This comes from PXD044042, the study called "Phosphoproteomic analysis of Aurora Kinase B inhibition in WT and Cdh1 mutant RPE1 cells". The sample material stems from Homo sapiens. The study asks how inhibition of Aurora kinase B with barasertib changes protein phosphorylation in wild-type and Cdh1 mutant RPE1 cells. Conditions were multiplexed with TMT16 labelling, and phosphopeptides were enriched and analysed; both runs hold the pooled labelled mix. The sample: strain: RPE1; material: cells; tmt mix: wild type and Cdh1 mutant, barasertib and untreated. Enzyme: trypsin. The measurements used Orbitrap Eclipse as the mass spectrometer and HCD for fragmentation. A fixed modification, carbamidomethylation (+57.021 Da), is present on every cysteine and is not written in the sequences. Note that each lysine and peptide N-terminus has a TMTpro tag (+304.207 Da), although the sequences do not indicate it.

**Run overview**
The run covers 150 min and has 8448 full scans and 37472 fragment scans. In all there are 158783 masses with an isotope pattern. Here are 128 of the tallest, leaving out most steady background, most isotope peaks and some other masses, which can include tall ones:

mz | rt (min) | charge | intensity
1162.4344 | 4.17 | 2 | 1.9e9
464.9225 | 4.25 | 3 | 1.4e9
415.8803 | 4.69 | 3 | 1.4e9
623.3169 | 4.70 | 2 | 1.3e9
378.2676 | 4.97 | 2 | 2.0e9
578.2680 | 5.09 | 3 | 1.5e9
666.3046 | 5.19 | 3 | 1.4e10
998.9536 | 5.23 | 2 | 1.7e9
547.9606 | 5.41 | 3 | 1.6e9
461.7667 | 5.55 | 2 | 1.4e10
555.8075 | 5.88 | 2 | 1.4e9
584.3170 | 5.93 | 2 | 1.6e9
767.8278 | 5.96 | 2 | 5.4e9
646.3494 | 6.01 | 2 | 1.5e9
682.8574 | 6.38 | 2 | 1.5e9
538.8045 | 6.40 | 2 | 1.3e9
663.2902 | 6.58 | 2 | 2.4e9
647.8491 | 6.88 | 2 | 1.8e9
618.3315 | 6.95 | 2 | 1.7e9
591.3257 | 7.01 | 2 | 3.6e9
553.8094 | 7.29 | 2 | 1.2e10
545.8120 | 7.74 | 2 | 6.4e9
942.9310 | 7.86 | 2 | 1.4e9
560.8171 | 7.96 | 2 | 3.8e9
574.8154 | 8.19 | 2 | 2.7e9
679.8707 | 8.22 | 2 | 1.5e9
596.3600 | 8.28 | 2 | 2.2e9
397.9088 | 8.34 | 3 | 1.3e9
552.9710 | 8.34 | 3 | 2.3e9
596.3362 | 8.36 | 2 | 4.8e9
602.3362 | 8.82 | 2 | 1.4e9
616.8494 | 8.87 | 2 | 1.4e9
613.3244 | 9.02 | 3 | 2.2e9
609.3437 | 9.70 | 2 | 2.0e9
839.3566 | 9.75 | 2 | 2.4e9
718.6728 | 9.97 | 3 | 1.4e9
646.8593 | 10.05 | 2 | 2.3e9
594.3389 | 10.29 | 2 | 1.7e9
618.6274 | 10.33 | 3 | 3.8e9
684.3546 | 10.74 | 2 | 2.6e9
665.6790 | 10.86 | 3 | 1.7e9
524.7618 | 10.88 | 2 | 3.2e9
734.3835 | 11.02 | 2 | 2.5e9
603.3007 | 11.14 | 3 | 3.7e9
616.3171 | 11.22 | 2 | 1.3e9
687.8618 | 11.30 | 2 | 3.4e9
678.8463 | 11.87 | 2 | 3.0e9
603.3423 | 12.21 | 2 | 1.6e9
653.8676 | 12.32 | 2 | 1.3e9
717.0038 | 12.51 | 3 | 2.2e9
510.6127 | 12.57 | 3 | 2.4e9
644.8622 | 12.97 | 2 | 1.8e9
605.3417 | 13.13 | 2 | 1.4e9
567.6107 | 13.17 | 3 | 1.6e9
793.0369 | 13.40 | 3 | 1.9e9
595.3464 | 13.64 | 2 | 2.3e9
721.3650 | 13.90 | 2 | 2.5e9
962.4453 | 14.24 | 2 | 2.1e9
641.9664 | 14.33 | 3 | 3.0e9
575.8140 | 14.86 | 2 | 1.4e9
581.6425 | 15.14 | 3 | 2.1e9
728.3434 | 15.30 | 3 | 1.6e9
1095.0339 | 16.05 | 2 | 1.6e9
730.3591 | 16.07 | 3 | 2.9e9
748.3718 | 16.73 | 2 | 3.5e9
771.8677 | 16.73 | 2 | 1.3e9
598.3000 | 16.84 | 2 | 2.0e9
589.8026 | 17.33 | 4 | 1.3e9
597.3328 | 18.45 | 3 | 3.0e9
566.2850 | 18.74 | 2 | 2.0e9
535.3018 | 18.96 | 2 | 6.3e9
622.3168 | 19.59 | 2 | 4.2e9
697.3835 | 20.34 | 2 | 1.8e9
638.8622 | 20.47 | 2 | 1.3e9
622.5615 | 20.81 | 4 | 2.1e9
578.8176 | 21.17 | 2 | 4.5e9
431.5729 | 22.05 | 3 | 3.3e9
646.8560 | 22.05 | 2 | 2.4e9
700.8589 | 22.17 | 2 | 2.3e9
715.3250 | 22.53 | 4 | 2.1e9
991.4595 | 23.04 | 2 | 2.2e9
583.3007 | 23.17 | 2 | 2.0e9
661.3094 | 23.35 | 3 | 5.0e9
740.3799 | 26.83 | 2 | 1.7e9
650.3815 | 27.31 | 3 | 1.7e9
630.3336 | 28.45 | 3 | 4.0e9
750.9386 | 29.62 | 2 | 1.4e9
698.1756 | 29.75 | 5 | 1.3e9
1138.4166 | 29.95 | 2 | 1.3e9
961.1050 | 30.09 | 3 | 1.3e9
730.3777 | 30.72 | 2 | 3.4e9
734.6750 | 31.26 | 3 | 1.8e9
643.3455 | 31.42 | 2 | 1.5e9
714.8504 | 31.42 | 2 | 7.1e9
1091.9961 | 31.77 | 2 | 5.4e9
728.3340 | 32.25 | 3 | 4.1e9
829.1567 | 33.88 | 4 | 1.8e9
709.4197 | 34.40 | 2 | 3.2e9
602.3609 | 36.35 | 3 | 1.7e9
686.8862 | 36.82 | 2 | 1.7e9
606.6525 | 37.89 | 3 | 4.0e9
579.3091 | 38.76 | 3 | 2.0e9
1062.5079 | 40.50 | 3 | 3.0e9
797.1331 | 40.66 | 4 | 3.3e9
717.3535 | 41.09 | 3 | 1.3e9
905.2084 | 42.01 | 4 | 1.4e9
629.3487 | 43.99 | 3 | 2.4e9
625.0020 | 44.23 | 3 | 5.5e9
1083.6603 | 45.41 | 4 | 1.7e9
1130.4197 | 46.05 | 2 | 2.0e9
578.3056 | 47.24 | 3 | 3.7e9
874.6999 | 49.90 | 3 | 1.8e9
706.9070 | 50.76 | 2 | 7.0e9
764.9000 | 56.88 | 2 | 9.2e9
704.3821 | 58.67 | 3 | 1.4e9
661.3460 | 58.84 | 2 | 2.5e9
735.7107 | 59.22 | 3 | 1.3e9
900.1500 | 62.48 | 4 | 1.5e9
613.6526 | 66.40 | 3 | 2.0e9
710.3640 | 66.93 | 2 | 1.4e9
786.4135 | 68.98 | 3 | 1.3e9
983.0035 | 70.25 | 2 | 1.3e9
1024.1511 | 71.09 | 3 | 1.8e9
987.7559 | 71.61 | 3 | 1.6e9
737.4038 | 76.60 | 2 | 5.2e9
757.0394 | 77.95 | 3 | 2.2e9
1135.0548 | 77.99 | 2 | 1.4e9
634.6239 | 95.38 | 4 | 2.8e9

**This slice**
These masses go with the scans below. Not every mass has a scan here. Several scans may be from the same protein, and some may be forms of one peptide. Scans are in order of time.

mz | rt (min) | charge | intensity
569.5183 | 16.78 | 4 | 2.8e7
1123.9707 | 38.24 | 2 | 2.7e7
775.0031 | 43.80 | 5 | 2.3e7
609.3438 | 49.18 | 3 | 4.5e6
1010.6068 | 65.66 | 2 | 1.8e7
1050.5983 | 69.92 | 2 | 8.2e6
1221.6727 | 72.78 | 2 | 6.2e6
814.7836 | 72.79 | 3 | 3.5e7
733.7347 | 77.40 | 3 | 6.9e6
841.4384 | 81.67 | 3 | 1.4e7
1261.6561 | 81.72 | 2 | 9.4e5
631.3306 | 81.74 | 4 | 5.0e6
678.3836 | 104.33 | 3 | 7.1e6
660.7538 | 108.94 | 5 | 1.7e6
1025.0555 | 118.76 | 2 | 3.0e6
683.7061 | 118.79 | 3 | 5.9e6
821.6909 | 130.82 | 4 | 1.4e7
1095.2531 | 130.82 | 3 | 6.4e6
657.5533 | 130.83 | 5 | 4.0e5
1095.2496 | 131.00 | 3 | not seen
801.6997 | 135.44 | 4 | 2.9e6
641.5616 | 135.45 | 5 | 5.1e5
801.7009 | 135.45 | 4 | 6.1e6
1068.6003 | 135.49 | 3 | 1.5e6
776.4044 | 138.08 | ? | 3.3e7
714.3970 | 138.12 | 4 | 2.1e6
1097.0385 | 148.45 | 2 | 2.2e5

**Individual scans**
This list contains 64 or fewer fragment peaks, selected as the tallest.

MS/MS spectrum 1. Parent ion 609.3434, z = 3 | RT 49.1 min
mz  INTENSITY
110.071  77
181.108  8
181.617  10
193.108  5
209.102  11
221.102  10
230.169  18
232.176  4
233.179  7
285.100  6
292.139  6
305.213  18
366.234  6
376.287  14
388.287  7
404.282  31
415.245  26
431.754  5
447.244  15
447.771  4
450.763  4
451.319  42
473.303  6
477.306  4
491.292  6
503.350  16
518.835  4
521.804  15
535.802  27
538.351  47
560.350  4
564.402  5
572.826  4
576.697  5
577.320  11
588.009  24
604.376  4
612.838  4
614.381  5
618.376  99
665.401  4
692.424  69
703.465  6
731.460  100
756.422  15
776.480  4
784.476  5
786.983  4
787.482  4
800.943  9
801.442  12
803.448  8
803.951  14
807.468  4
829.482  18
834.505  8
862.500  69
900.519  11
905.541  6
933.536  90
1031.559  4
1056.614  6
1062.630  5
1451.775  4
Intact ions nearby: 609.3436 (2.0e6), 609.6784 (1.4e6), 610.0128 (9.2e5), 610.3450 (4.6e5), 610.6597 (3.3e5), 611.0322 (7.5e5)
Annotation: 110.071 = H immonium, 181.108 = int. AH-CO, 209.102 = int. AH, 285.100 = int. HM(+15.99), 305.213 = intact tag, 376.287 = a_1, 404.282 = b_1, 415.245 = y_5-CH4SO++, 447.244 = y_5++, 451.319 = y_1, 503.350 = b_2, 535.802 = b_7++, 538.351 = y_2, 588.009 = prec-CH4SO+++, 618.376 = b_3, 692.424 = y_4-CH4SO, 703.465 = a_4, 731.460 = b_4, 756.422 = y_4, 829.482 = y_5-CH4SO, 834.505 = a_5, 862.500 = b_5, 900.519 = y_6-CH4SO, 905.541 = a_6, 933.536 = b_6, 1031.559 = y_7-CH4SO
Top hit: VVDLMAHM(+15.99)ASK - 0.99
Source protein: Glyceraldehyde-3-phosphate dehydrogenase (GAPDH, P04406)

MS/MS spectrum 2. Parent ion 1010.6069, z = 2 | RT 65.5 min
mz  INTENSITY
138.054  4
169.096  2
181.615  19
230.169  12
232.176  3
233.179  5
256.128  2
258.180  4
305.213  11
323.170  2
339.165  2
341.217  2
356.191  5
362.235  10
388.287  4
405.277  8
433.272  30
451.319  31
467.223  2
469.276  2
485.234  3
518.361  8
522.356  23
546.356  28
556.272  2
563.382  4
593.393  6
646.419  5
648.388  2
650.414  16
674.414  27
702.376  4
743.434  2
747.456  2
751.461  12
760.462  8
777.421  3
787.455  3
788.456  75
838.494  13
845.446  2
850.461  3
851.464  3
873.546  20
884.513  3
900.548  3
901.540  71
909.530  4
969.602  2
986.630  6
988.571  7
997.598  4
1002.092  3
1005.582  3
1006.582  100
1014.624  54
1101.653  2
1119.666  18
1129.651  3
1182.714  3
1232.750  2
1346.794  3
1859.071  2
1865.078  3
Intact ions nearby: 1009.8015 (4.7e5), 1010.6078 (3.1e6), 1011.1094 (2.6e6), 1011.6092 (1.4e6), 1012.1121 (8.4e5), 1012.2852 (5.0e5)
Annotation: 169.096 = int. PA, 256.128 = int. PAS, 305.213 = intact tag, 341.217 = int. NII, 356.191 = int. LQN, 362.235 = b_1, 405.277 = a_2, 433.272 = b_2, 451.319 = y_1, 469.276 = int. LQNI, 485.234 = int. PASTGA, 518.361 = a_3, 522.356 = y_2, 546.356 = b_3, 593.393 = y_3, 646.419 = a_4, 650.414 = y_4, 674.414 = b_4, 751.461 = y_5, 760.462 = a_5, 788.456 = b_5, 838.494 = y_6, 873.546 = a_6, 884.513 = b_6-NH3, 901.540 = b_6, 909.530 = y_7, 986.630 = a_7, 988.571 = y_8-H2O, 997.598 = b_7-NH3, 1002.092 = prec-NH3++, 1006.582 = y_8, 1014.624 = b_7, 1101.653 = y_9-H2O, 1119.666 = y_9, 1182.714 = b_9, 1232.750 = y_10, 1346.794 = y_11
Top hit: GALQNIIPASTGAAK - 0.99
Source protein: Glyceraldehyde-3-phosphate dehydrogenase (GAPDH, P04406)

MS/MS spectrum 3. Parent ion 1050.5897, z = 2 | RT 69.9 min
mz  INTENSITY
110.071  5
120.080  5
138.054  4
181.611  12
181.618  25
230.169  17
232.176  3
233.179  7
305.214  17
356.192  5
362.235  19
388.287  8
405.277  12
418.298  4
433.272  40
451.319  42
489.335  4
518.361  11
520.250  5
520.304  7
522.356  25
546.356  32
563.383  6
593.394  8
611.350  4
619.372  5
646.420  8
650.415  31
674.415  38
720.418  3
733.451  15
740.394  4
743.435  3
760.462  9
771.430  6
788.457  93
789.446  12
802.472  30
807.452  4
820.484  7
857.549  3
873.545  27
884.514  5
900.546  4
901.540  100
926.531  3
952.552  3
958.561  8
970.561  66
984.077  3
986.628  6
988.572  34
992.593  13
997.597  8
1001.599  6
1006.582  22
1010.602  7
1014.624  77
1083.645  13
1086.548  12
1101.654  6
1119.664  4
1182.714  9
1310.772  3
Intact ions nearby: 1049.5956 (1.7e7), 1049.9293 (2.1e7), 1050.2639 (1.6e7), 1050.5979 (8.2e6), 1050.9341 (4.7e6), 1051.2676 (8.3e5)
Against scan 2, this peptide measures about 79.97 Da heavier. Shared peaks include that scan's b_5, b_6, b_7, b_9, y_1, y_2, y_3 and y_4. Moved by the same mass: scan 2's y_8 to 1086.548.
Annotation: 305.214 = intact tag, 356.192 = int. LQN, 362.235 = b_1, 405.277 = a_2, 433.272 = b_2, 451.319 = y_1, 518.361 = a_3, 522.356 = y_2, 546.356 = b_3, 593.394 = y_3, 646.420 = a_4, 650.415 = y_4, 674.415 = b_4, 733.451 = y_5-H3PO4, 760.462 = a_5, 771.430 = b_5-NH3, 788.457 = b_5, 820.484 = y_6-H3PO4, 873.545 = a_6, 884.514 = b_6-NH3, 901.540 = b_6, 986.628 = a_7, 988.572 = y_8-H3PO4, 997.597 = b_7-NH3, 1001.599 = prec-H3PO4++, 1014.624 = b_7, 1086.548 = y_8, 1101.654 = y_9-H3PO4, 1182.714 = b_9
Top hit: GALQNIIPAST(+79.97)GAAK - 0.85; else GALQNIIPAS(+79.97)TGAAK - 0.10
Same sequence; the site is what is uncertain.
Source protein: Glyceraldehyde-3-phosphate dehydrogenase (GAPDH, P04406)

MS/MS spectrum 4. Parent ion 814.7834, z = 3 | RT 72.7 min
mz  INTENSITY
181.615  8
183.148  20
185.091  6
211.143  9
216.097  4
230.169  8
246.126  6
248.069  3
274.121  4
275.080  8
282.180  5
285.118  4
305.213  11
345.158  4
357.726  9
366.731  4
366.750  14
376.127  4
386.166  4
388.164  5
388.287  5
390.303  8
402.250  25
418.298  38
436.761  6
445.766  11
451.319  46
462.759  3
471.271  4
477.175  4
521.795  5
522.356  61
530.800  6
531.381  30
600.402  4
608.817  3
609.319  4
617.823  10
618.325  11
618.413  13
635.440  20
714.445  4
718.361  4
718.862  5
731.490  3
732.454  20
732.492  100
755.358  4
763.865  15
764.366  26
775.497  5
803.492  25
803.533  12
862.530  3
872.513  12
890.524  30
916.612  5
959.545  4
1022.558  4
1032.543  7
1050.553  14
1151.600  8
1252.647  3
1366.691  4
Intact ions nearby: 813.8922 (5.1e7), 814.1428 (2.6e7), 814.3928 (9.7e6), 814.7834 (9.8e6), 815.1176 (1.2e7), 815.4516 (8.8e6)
Annotation: 183.148 = int. PL-CO, 211.143 = int. PL, 216.097 = int. TN, 246.126 = int. CL-CO, 248.069 = int. SC, 274.121 = int. CL, 275.080 = int. NC, 282.180 = int. LAP, 305.213 = intact tag, 345.158 = int. CLA, 366.750 = y_4++, 376.127 = int. TNC, 388.164 = int. NCL, 390.303 = a_1, 418.298 = b_1, 451.319 = y_1, 477.175 = int. CTTN, 522.356 = y_2, 531.381 = b_2, 600.402 = b_3-H2O, 618.413 = b_3, 635.440 = y_3, 714.445 = b_4-H2O, 732.454 = b_4, 732.492 = y_4, 775.497 = a_5, 803.492 = b_5, 803.533 = y_5, 862.530 = a_6, 872.513 = b_6-H2O, 890.524 = b_6, 916.612 = y_6, 1022.558 = a_7, 1032.543 = b_7-H2O, 1050.553 = b_7, 1151.600 = b_8, 1252.647 = b_9, 1366.691 = b_10
Top hit: IISNASCTTNCLAPLAK - 0.99
Source protein: Glyceraldehyde-3-phosphate dehydrogenase (GAPDH, P04406)

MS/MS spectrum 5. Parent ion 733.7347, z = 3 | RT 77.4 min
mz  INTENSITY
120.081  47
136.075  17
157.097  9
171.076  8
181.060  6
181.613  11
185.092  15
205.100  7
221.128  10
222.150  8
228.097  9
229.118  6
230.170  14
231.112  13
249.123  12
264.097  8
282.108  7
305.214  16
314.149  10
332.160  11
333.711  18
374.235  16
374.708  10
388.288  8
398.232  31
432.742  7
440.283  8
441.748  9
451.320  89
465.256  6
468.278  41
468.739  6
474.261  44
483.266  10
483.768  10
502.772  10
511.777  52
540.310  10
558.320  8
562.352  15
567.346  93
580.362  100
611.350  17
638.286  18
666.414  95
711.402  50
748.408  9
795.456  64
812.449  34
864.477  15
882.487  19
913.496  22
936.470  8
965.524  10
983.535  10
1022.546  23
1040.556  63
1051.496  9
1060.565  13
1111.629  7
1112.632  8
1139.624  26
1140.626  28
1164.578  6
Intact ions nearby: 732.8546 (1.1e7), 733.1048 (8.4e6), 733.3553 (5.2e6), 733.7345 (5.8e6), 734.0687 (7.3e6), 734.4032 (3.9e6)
Annotation: 120.081 = F immonium, 136.075 = Y immonium, 157.097 = int. GV, 221.128 = int. FT-CO, 229.118 = int. VE, 231.112 = int. FT-H2O, 249.123 = int. FT, 305.214 = intact tag, 440.283 = a_1, 451.320 = y_1, 468.278 = b_1, 562.352 = y_2-H2O, 567.346 = b_2, 580.362 = y_2, 666.414 = b_3, 711.402 = y_3, 795.456 = b_4, 812.449 = y_4, 864.477 = b_5-H2O, 882.487 = b_5, 913.496 = y_5, 965.524 = b_6-H2O, 983.535 = b_6, 1022.546 = b_7-H2O, 1040.556 = b_7, 1060.565 = y_6, 1111.629 = a_8, 1112.632 = a_8 13C, 1139.624 = b_8, 1140.626 = b_8 13C
Top hit: YVVESTGVFTTMEK - 0.99
Source protein: Glyceraldehyde-3-phosphate dehydrogenase (GAPDH, P04406)

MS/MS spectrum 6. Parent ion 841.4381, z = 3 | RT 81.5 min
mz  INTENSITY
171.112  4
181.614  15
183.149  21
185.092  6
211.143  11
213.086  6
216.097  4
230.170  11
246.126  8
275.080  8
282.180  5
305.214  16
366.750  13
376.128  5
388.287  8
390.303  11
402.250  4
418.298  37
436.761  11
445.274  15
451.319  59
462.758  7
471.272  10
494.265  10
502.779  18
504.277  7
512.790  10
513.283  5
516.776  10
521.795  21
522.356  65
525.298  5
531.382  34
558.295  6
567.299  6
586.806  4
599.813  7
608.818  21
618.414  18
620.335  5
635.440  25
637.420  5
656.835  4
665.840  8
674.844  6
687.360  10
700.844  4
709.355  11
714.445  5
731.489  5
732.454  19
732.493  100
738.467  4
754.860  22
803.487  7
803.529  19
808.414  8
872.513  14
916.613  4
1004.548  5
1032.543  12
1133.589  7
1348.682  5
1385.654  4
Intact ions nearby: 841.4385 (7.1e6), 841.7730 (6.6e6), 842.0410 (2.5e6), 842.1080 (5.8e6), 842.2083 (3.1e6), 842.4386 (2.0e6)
Relative to scan 4, this peptide measures about 79.96 Da heavier. Recurring here: that scan's b_5, y_1, y_2, y_3, y_4, y_4++, y_5 and y_6.
Annotation: 183.149 = int. PL-CO, 211.143 = int. PL, 216.097 = int. TN, 275.080 = int. NC, 282.180 = int. LAP, 305.214 = intact tag, 366.750 = y_4++, 376.128 = int. TNC, 390.303 = a_1, 418.298 = b_1, 451.319 = y_1, 522.356 = y_2, 531.382 = b_2, 618.414 = b_3, 635.440 = y_3, 714.445 = b_4-H2O, 732.454 = b_4, 732.493 = y_4, 803.487 = b_5, 803.529 = y_5, 872.513 = b_6-H3PO4, 916.613 = y_6, 1032.543 = b_7-H3PO4, 1133.589 = b_8-H3PO4, 1348.682 = b_10-H3PO4
Top hit: IISNAS(+79.97)CTTNCLAPLAK - 0.99
Source protein: Glyceraldehyde-3-phosphate dehydrogenase (GAPDH, P04406)

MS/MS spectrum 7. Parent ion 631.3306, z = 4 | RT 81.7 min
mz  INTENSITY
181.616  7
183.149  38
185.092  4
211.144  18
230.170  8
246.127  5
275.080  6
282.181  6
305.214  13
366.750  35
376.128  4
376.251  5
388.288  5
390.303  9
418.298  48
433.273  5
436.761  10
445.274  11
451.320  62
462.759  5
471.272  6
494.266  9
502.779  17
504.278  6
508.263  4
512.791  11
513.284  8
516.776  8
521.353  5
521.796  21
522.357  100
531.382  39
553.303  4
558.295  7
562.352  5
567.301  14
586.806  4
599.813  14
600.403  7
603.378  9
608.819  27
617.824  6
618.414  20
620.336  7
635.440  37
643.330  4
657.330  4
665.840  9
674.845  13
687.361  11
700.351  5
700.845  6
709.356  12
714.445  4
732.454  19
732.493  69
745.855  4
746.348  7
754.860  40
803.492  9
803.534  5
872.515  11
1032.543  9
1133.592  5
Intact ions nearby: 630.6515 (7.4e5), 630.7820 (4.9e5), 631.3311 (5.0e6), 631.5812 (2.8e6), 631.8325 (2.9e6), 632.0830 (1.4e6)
The same neutral mass as scan 6, in a different charge state and at about the same time. The peaks in common include that scan's b_4, b_5, y_1, y_2, y_3, y_4, y_4++ and y_5.
Annotation: 183.149 = int. PL-CO, 211.144 = int. PL, 275.080 = int. NC, 282.181 = int. LAP, 305.214 = intact tag, 366.750 = y_4++, 376.128 = int. TNC, 390.303 = a_1, 418.298 = b_1, 451.320 = y_1, 522.357 = y_2, 531.382 = b_2, 600.403 = b_3-H2O, 618.414 = b_3, 635.440 = y_3, 714.445 = b_4-H2O, 732.454 = b_4, 732.493 = y_4, 803.492 = b_5, 803.534 = y_5, 872.515 = b_6-H3PO4, 1032.543 = b_7-H3PO4, 1133.592 = b_8-H3PO4
Top hit: IISNAS(+79.97)CTTNCLAPLAK - 0.99
Source protein: Glyceraldehyde-3-phosphate dehydrogenase (GAPDH, P04406)

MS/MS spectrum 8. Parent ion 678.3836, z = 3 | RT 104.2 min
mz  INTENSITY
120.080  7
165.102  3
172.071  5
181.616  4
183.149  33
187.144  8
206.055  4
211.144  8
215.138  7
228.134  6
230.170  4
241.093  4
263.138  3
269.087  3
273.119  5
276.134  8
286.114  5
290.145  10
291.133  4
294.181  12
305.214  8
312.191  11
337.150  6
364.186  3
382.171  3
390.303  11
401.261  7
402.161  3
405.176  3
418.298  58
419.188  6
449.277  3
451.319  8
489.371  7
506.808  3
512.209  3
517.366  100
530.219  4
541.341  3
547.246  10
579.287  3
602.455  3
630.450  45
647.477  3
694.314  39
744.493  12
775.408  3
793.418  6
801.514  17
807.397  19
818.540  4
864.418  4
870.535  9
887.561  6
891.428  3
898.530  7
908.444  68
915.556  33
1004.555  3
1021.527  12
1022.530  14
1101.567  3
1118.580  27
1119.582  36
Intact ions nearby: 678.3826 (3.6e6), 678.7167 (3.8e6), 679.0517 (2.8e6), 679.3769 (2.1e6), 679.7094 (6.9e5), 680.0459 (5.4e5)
Annotation: 120.080 = F immonium, 172.071 = int. NG, 183.149 = int. PI-CO, 187.144 = int. IT-CO, 211.144 = int. PI, 215.138 = int. IT, 228.134 = int. IN, 273.119 = y_2-NH3, 276.134 = int. FQ, 286.114 = int. NGN, 290.145 = y_2, 294.181 = int. PIT-H2O, 305.214 = intact tag, 312.191 = int. PIT, 390.303 = a_1, 402.161 = y_3-NH3, 405.176 = int. FQE, 418.298 = b_1, 419.188 = y_3, 489.371 = a_2, 517.366 = b_2, 530.219 = y_4-NH3, 547.246 = y_4, 602.455 = a_3, 630.450 = b_3, 694.314 = y_5, 744.493 = b_4, 801.514 = b_5, 807.397 = y_6, 887.561 = a_6, 898.530 = b_6-NH3, 908.444 = y_7, 915.556 = b_6, 1021.527 = y_8, 1022.530 = y_8 13C, 1118.580 = y_9, 1119.582 = y_9 13C
Top hit: LVINGNPITIFQERD - 0.99
Source protein: Glyceraldehyde-3-phosphate dehydrogenase (GAPDH, P04406)

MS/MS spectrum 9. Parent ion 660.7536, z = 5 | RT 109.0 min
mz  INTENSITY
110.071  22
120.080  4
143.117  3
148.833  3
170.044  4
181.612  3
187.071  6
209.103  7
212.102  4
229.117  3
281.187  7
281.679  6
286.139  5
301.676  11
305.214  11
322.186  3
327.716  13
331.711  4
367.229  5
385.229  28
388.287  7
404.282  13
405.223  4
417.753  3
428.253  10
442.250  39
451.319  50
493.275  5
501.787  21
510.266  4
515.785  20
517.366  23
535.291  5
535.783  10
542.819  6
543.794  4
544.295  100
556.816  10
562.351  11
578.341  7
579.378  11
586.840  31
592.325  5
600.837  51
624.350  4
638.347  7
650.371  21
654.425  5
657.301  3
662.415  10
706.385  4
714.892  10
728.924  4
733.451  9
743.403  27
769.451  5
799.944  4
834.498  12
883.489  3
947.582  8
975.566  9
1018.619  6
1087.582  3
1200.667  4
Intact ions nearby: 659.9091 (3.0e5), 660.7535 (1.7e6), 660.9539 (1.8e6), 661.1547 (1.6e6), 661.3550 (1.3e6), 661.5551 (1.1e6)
Annotation: 110.071 = H immonium, 120.080 = F immonium, 187.071 = int. EG, 209.103 = int. HA, 229.117 = int. VE, 281.679 = y_2-NH3++, 286.139 = int. VEG, 305.214 = intact tag, 322.186 = int. HAI, 327.716 = b_3++, 331.711 = y_3-H3PO4++, 367.229 = y_4-H3PO4++, 385.229 = b_4++, 404.282 = b_1, 417.753 = y_5-H3PO4++, 442.250 = b_5++, 451.319 = y_1, 515.785 = b_6++, 517.366 = b_2, 535.291 = b_7-H2O++, 535.783 = b_7-NH3++, 544.295 = b_7++, 562.351 = y_2-NH3, 578.341 = y_8-H3PO4++, 579.378 = y_2, 592.325 = b_8-NH3++, 600.837 = b_8++, 650.371 = b_9++, 654.425 = b_3, 662.415 = y_3-H3PO4, 706.385 = b_10-NH3++, 714.892 = b_10++, 728.924 = y_11-H3PO4++, 733.451 = y_4-H3PO4, 743.403 = b_11++, 769.451 = b_4, 799.944 = b_12++, 834.498 = y_5-H3PO4, 883.489 = b_5, 947.582 = y_6-H3PO4, 1018.619 = y_7-H3PO4, 1087.582 = b_7, 1200.667 = b_8
Top hit: VIHDNFGIVEGLM(+15.99)TTVHAITAT(+79.97)QK - 0.98
Source protein: Glyceraldehyde-3-phosphate dehydrogenase (GAPDH, P04406)

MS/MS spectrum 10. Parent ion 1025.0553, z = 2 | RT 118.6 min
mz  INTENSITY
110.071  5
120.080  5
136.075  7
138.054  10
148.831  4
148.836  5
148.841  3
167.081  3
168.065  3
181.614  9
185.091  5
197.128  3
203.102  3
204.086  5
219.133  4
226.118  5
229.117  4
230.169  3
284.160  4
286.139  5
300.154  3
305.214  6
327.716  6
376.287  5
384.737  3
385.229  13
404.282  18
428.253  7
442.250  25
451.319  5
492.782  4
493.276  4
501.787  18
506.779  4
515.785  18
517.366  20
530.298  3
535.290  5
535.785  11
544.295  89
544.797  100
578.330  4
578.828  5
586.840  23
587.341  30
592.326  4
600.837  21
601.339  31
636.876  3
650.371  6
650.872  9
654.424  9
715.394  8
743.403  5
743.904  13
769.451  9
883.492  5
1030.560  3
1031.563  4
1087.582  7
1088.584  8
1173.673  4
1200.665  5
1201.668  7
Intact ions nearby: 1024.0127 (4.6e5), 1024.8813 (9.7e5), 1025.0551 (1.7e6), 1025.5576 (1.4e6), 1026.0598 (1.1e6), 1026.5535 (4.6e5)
Against scan 9, this peptide measures about 1250.64 Da lighter. The peaks in common include scan 9's b_3, b_4, b_5, b_7, b_8, b_8++, b_9++ and b_11++.
Annotation: 110.071 = H immonium, 120.080 = F immonium, 219.133 = y_2, 305.214 = intact tag, 376.287 = a_1, 404.282 = b_1, 517.366 = b_2, 592.326 = b_8-NH3++, 600.837 = b_8++, 601.339 = b_8++ 13C, 650.371 = b_9++, 654.424 = b_3, 743.403 = b_11++, 769.451 = b_4, 883.492 = b_5, 1030.560 = b_6, 1031.563 = b_6 13C, 1087.582 = b_7, 1088.584 = b_7 13C, 1200.665 = b_8, 1201.668 = b_8 13C
Top hit: VIHDNFGIVEGLMTTV - 0.99
Source protein: Glyceraldehyde-3-phosphate dehydrogenase (GAPDH, P04406)

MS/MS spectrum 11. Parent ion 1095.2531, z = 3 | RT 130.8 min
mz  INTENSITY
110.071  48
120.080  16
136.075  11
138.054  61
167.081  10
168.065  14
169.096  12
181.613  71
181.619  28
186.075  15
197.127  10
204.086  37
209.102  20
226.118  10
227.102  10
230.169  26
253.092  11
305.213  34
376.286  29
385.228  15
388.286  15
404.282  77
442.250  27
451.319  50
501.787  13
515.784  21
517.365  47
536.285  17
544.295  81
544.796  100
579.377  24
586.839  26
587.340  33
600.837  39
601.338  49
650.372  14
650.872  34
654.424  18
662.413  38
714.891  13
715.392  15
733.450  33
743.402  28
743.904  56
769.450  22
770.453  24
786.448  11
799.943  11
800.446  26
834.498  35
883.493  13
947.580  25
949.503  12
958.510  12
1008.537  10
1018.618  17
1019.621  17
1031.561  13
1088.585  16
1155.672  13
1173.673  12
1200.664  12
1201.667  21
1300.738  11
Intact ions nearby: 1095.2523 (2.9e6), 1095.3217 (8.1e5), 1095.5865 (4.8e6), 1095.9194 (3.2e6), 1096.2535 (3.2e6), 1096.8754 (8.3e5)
Relative to scan 9, the neutral mass is about 15.99 Da lighter. Shared peaks include that scan's b_8, b_8++, b_9++, b_10++, b_11++, b_12++, y_1 and y_2.
Annotation: 110.071 = H immonium, 120.080 = F immonium, 209.102 = int. HA, 253.092 = int. HD, 305.213 = intact tag, 376.286 = a_1, 385.228 = b_4++, 404.282 = b_1, 442.250 = b_5++, 451.319 = y_1, 515.784 = b_6++, 517.365 = b_2, 544.295 = b_7++, 544.796 = b_7++ 13C, 579.377 = y_2, 600.837 = b_8++, 601.338 = b_8++ 13C, 650.372 = b_9++, 654.424 = b_3, 662.413 = y_3-H3PO4, 714.891 = b_10++, 715.392 = b_10++ 13C, 733.450 = y_4-H3PO4, 743.402 = b_11++, 769.450 = b_4, 799.943 = b_12++, 834.498 = y_5-H3PO4, 883.493 = b_5, 947.580 = y_6-H3PO4, 1018.618 = y_7-H3PO4, 1019.621 = y_7-H3PO4 13C, 1155.672 = y_8-H3PO4, 1200.664 = b_8
Top hit: VIHDNFGIVEGLMTTVHAITAT(+79.97)QK - 0.99
Source protein: Glyceraldehyde-3-phosphate dehydrogenase (GAPDH, P04406)

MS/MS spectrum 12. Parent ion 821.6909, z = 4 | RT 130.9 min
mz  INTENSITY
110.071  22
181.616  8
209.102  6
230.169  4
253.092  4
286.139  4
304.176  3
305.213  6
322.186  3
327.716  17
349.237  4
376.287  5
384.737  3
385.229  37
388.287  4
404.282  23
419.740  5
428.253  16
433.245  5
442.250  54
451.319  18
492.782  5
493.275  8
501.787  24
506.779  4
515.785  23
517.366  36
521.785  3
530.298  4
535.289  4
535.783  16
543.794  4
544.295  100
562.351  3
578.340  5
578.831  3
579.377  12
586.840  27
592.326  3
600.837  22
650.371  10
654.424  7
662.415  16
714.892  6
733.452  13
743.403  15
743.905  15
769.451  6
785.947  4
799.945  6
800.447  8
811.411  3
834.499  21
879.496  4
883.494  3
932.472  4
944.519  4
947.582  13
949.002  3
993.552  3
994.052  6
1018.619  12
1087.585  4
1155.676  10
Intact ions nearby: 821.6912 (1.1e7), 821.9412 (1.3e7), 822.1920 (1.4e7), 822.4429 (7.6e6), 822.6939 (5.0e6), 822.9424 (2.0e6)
Same neutral mass as scan 11, at another charge and at about the same time. Shared peaks include that scan's b_7++, b_8++, b_9++, b_10++, b_11++, b_12++, y_1 and y_2.
Annotation: 110.071 = H immonium, 209.102 = int. HA, 253.092 = int. HD, 286.139 = int. VEG, 305.213 = intact tag, 322.186 = int. HAI, 327.716 = b_3++, 376.287 = a_1, 385.229 = b_4++, 404.282 = b_1, 433.245 = b_5-H2O++, 442.250 = b_5++, 451.319 = y_1, 506.779 = b_6-H2O++, 515.785 = b_6++, 517.366 = b_2, 535.289 = b_7-H2O++, 535.783 = b_7-NH3++, 544.295 = b_7++, 562.351 = y_2-NH3, 578.340 = y_8-H3PO4++, 579.377 = y_2, 592.326 = b_8-NH3++, 600.837 = b_8++, 650.371 = b_9++, 654.424 = b_3, 662.415 = y_3-H3PO4, 714.892 = b_10++, 733.452 = y_4-H3PO4, 743.403 = b_11++, 743.905 = b_11++ 13C, 769.451 = b_4, 799.945 = b_12++, 800.447 = b_12++ 13C, 834.499 = y_5-H3PO4, 879.496 = y_14-H3PO4++, 883.494 = b_5, 932.472 = y_5, 947.582 = y_6-H3PO4, 993.552 = y_16-H3PO4++, 994.052 = y_16-H3PO4++ 13C, 1018.619 = y_7-H3PO4, 1087.585 = b_7, 1155.676 = y_8-H3PO4
Top hit: VIHDNFGIVEGLMTTVHAITAT(+79.97)QK - 0.99
Source protein: Glyceraldehyde-3-phosphate dehydrogenase (GAPDH, P04406)

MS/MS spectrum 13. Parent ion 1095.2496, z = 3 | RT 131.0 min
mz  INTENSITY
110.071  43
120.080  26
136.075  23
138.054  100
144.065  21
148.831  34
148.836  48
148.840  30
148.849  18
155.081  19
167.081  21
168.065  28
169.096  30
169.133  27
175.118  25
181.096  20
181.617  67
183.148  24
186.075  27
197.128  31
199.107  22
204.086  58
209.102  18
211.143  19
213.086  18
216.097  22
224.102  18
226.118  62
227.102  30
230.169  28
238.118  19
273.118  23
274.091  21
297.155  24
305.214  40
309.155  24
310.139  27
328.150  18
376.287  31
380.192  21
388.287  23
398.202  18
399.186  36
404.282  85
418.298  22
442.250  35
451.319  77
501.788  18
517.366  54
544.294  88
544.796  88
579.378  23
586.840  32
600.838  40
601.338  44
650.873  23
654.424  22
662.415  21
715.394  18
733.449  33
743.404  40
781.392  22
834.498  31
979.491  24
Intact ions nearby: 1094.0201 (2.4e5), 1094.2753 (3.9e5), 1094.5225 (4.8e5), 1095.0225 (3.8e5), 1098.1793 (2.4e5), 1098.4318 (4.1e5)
The same neutral mass as scan 12, in a different charge state and at about the same time. The peaks in common include scan 12's b_2, b_3, b_5++, b_7++, b_8++, b_11++, y_1 and y_2.
Annotation: 110.071 = H immonium, 120.080 = F immonium, 305.214 = intact tag, 376.287 = a_1, 404.282 = b_1, 442.250 = b_5++, 451.319 = y_1, 517.366 = b_2, 544.294 = b_7++, 544.796 = b_7++ 13C, 579.378 = y_2, 600.838 = b_8++, 601.338 = b_8++ 13C, 654.424 = b_3, 662.415 = y_3-H3PO4, 733.449 = y_4-H3PO4, 743.404 = b_11++, 834.498 = y_5-H3PO4
Top hit: VIHDNFGIVEGLMTTVHAITAT(+79.97)QK - 0.98
Source protein: Glyceraldehyde-3-phosphate dehydrogenase (GAPDH, P04406)

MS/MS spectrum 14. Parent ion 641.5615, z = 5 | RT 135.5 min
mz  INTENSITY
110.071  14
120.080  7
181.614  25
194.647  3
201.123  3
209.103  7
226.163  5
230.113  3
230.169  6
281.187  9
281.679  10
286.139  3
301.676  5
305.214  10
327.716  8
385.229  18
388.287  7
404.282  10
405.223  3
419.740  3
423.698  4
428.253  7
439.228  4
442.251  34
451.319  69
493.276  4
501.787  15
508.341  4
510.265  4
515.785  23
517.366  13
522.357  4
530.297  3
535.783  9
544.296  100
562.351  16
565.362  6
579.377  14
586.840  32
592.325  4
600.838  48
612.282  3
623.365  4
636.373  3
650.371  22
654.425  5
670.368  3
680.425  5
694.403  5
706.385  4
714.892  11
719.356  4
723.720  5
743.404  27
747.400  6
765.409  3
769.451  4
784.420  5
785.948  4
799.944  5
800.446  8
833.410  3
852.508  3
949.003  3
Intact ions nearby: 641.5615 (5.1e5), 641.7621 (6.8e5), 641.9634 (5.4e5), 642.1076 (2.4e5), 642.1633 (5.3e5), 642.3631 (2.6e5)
Relative to scan 13, this peptide measures about 79.96 Da lighter. Recurring here: that scan's b_2, b_3, b_5++, b_7++, b_8++, b_11++, y_1 and y_2.
Annotation: 110.071 = H immonium, 120.080 = F immonium, 201.123 = int. TV, 209.103 = int. HA, 226.163 = y_1++, 230.113 = int. TQ, 281.679 = y_2-NH3++, 286.139 = int. VEG, 305.214 = intact tag, 327.716 = b_3++, 385.229 = b_4++, 404.282 = b_1, 439.228 = int. TTVH, 442.251 = b_5++, 451.319 = y_1, 515.785 = b_6++, 517.366 = b_2, 535.783 = b_7-NH3++, 544.296 = b_7++, 562.351 = y_2-NH3, 579.377 = y_2, 592.325 = b_8-NH3++, 600.838 = b_8++, 650.371 = b_9++, 654.425 = b_3, 680.425 = y_3, 706.385 = b_10-NH3++, 714.892 = b_10++, 743.404 = b_11++, 769.451 = b_4, 799.944 = b_12++, 800.446 = b_12++ 13C, 852.508 = y_5
Top hit: VIHDNFGIVEGLMTTVHAITATQK - 0.99
Source protein: Glyceraldehyde-3-phosphate dehydrogenase (GAPDH, P04406)

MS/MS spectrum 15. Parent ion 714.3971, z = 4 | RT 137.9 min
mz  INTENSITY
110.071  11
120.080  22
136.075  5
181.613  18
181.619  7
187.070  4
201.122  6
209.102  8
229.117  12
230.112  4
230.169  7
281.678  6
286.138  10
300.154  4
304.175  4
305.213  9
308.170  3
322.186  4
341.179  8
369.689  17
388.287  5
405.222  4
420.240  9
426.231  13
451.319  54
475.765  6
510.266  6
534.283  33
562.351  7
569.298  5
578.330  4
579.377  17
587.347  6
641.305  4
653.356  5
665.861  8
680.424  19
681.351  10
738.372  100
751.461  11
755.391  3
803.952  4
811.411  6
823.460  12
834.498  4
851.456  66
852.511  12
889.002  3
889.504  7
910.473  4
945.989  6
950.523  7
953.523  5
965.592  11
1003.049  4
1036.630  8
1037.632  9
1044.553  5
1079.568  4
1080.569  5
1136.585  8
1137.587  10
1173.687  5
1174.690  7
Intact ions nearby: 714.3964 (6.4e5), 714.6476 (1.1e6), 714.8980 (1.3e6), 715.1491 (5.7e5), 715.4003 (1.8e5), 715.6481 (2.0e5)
Against scan 14, the neutral mass is about 349.21 Da lighter. Shared peaks include that scan's y_1, y_2, y_3 and y_5. Shifted by that mass: that scan's b_4 to 420.240 (b_1 here).
Annotation: 110.071 = H immonium, 120.080 = F immonium, 187.070 = int. EG, 201.122 = int. TV, 209.102 = int. HA, 229.117 = int. VE, 230.112 = int. TQ, 281.678 = y_2-NH3++, 286.138 = int. VEG, 300.154 = int. EGL, 305.213 = intact tag, 308.170 = int. VHA, 322.186 = int. HAI, 420.240 = b_1, 451.319 = y_1, 534.283 = b_2, 562.351 = y_2-NH3, 579.377 = y_2, 587.347 = y_8++, 653.356 = a_3, 680.424 = y_3, 681.351 = b_3, 738.372 = b_4, 751.461 = y_4, 823.460 = a_5, 834.498 = y_5-H2O, 851.456 = b_5, 852.511 = y_5, 950.523 = b_6, 965.592 = y_6, 1036.630 = y_7, 1037.632 = y_7 13C, 1079.568 = b_7, 1136.585 = b_8, 1137.587 = b_8 13C, 1173.687 = y_8, 1174.690 = y_8 13C
Top hit: DNFGIVEGLMTTVHAITATQK - 0.99
Source protein: Glyceraldehyde-3-phosphate dehydrogenase (GAPDH, P04406)

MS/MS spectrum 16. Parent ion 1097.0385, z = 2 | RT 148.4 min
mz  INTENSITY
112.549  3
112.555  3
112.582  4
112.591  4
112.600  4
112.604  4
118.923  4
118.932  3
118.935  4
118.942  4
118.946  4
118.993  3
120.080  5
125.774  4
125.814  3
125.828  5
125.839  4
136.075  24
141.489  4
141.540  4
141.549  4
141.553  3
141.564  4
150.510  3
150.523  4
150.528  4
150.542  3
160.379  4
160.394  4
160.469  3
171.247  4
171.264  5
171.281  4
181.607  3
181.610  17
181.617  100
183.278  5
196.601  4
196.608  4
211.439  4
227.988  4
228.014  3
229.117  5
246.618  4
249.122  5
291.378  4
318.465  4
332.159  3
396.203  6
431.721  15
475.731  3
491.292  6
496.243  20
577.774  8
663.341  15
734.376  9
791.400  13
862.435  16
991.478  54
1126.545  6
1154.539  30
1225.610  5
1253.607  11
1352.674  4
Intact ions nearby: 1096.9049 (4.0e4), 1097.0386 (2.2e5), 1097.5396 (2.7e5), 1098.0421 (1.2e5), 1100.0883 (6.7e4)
Annotation: 120.080 = F immonium, 136.075 = Y immonium, 491.292 = b_1, 663.341 = b_3, 734.376 = b_4, 791.400 = b_5, 862.435 = b_6, 991.478 = b_7, 1126.545 = a_8, 1154.539 = b_8, 1225.610 = a_9, 1253.607 = b_9, 1352.674 = b_10
Top hit: WGDAGAEYVVESTGVFTT - 0.99
Source protein: Glyceraldehyde-3-phosphate dehydrogenase (GAPDH, P04406)

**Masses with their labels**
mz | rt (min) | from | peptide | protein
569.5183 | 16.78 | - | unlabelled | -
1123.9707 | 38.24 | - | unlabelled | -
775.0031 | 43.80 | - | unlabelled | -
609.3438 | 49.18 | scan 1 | VVDLMAHM(+15.99)ASK | GAPDH
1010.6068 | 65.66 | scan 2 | GALQNIIPASTGAAK | GAPDH
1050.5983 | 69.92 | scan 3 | GALQNIIPAST(+79.97)GAAK (site uncertain) | GAPDH
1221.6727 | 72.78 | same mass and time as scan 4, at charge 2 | IISNASCTTNCLAPLAK | GAPDH
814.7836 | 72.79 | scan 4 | IISNASCTTNCLAPLAK | GAPDH
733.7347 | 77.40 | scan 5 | YVVESTGVFTTMEK | GAPDH
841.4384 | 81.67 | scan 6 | IISNAS(+79.97)CTTNCLAPLAK | GAPDH
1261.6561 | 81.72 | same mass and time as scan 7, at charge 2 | IISNAS(+79.97)CTTNCLAPLAK | GAPDH
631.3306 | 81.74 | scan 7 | IISNAS(+79.97)CTTNCLAPLAK | GAPDH
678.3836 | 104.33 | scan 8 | LVINGNPITIFQERD | GAPDH
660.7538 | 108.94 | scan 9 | VIHDNFGIVEGLM(+15.99)TTVHAITAT(+79.97)QK | GAPDH
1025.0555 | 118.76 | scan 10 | VIHDNFGIVEGLMTTV | GAPDH
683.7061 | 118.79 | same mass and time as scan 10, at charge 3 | VIHDNFGIVEGLMTTV | GAPDH
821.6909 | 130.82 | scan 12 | VIHDNFGIVEGLMTTVHAITAT(+79.97)QK | GAPDH
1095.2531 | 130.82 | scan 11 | VIHDNFGIVEGLMTTVHAITAT(+79.97)QK | GAPDH
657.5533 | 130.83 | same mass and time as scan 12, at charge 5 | VIHDNFGIVEGLMTTVHAITAT(+79.97)QK | GAPDH
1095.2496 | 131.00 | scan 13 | VIHDNFGIVEGLMTTVHAITAT(+79.97)QK | GAPDH
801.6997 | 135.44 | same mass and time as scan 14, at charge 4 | VIHDNFGIVEGLMTTVHAITATQK | GAPDH
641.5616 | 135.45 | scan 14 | VIHDNFGIVEGLMTTVHAITATQK | GAPDH
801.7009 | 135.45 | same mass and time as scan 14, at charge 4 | VIHDNFGIVEGLMTTVHAITATQK | GAPDH
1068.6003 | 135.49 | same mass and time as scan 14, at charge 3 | VIHDNFGIVEGLMTTVHAITATQK | GAPDH
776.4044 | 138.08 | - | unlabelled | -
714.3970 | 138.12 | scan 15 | DNFGIVEGLMTTVHAITATQK | GAPDH
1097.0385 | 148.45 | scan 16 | WGDAGAEYVVESTGVFTT | GAPDH

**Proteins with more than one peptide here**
- Scans 1, 2, 3, 4, 5, 6, 7, 8, 9, 10, 11, 12, 13, 14, 15 and 16: 9 peptides of Glyceraldehyde-3-phosphate dehydrogenase (GAPDH, P04406). These scans cover residues 67-81, 87-107, 146-186, 201-215 and 324-334 of its 335 residues.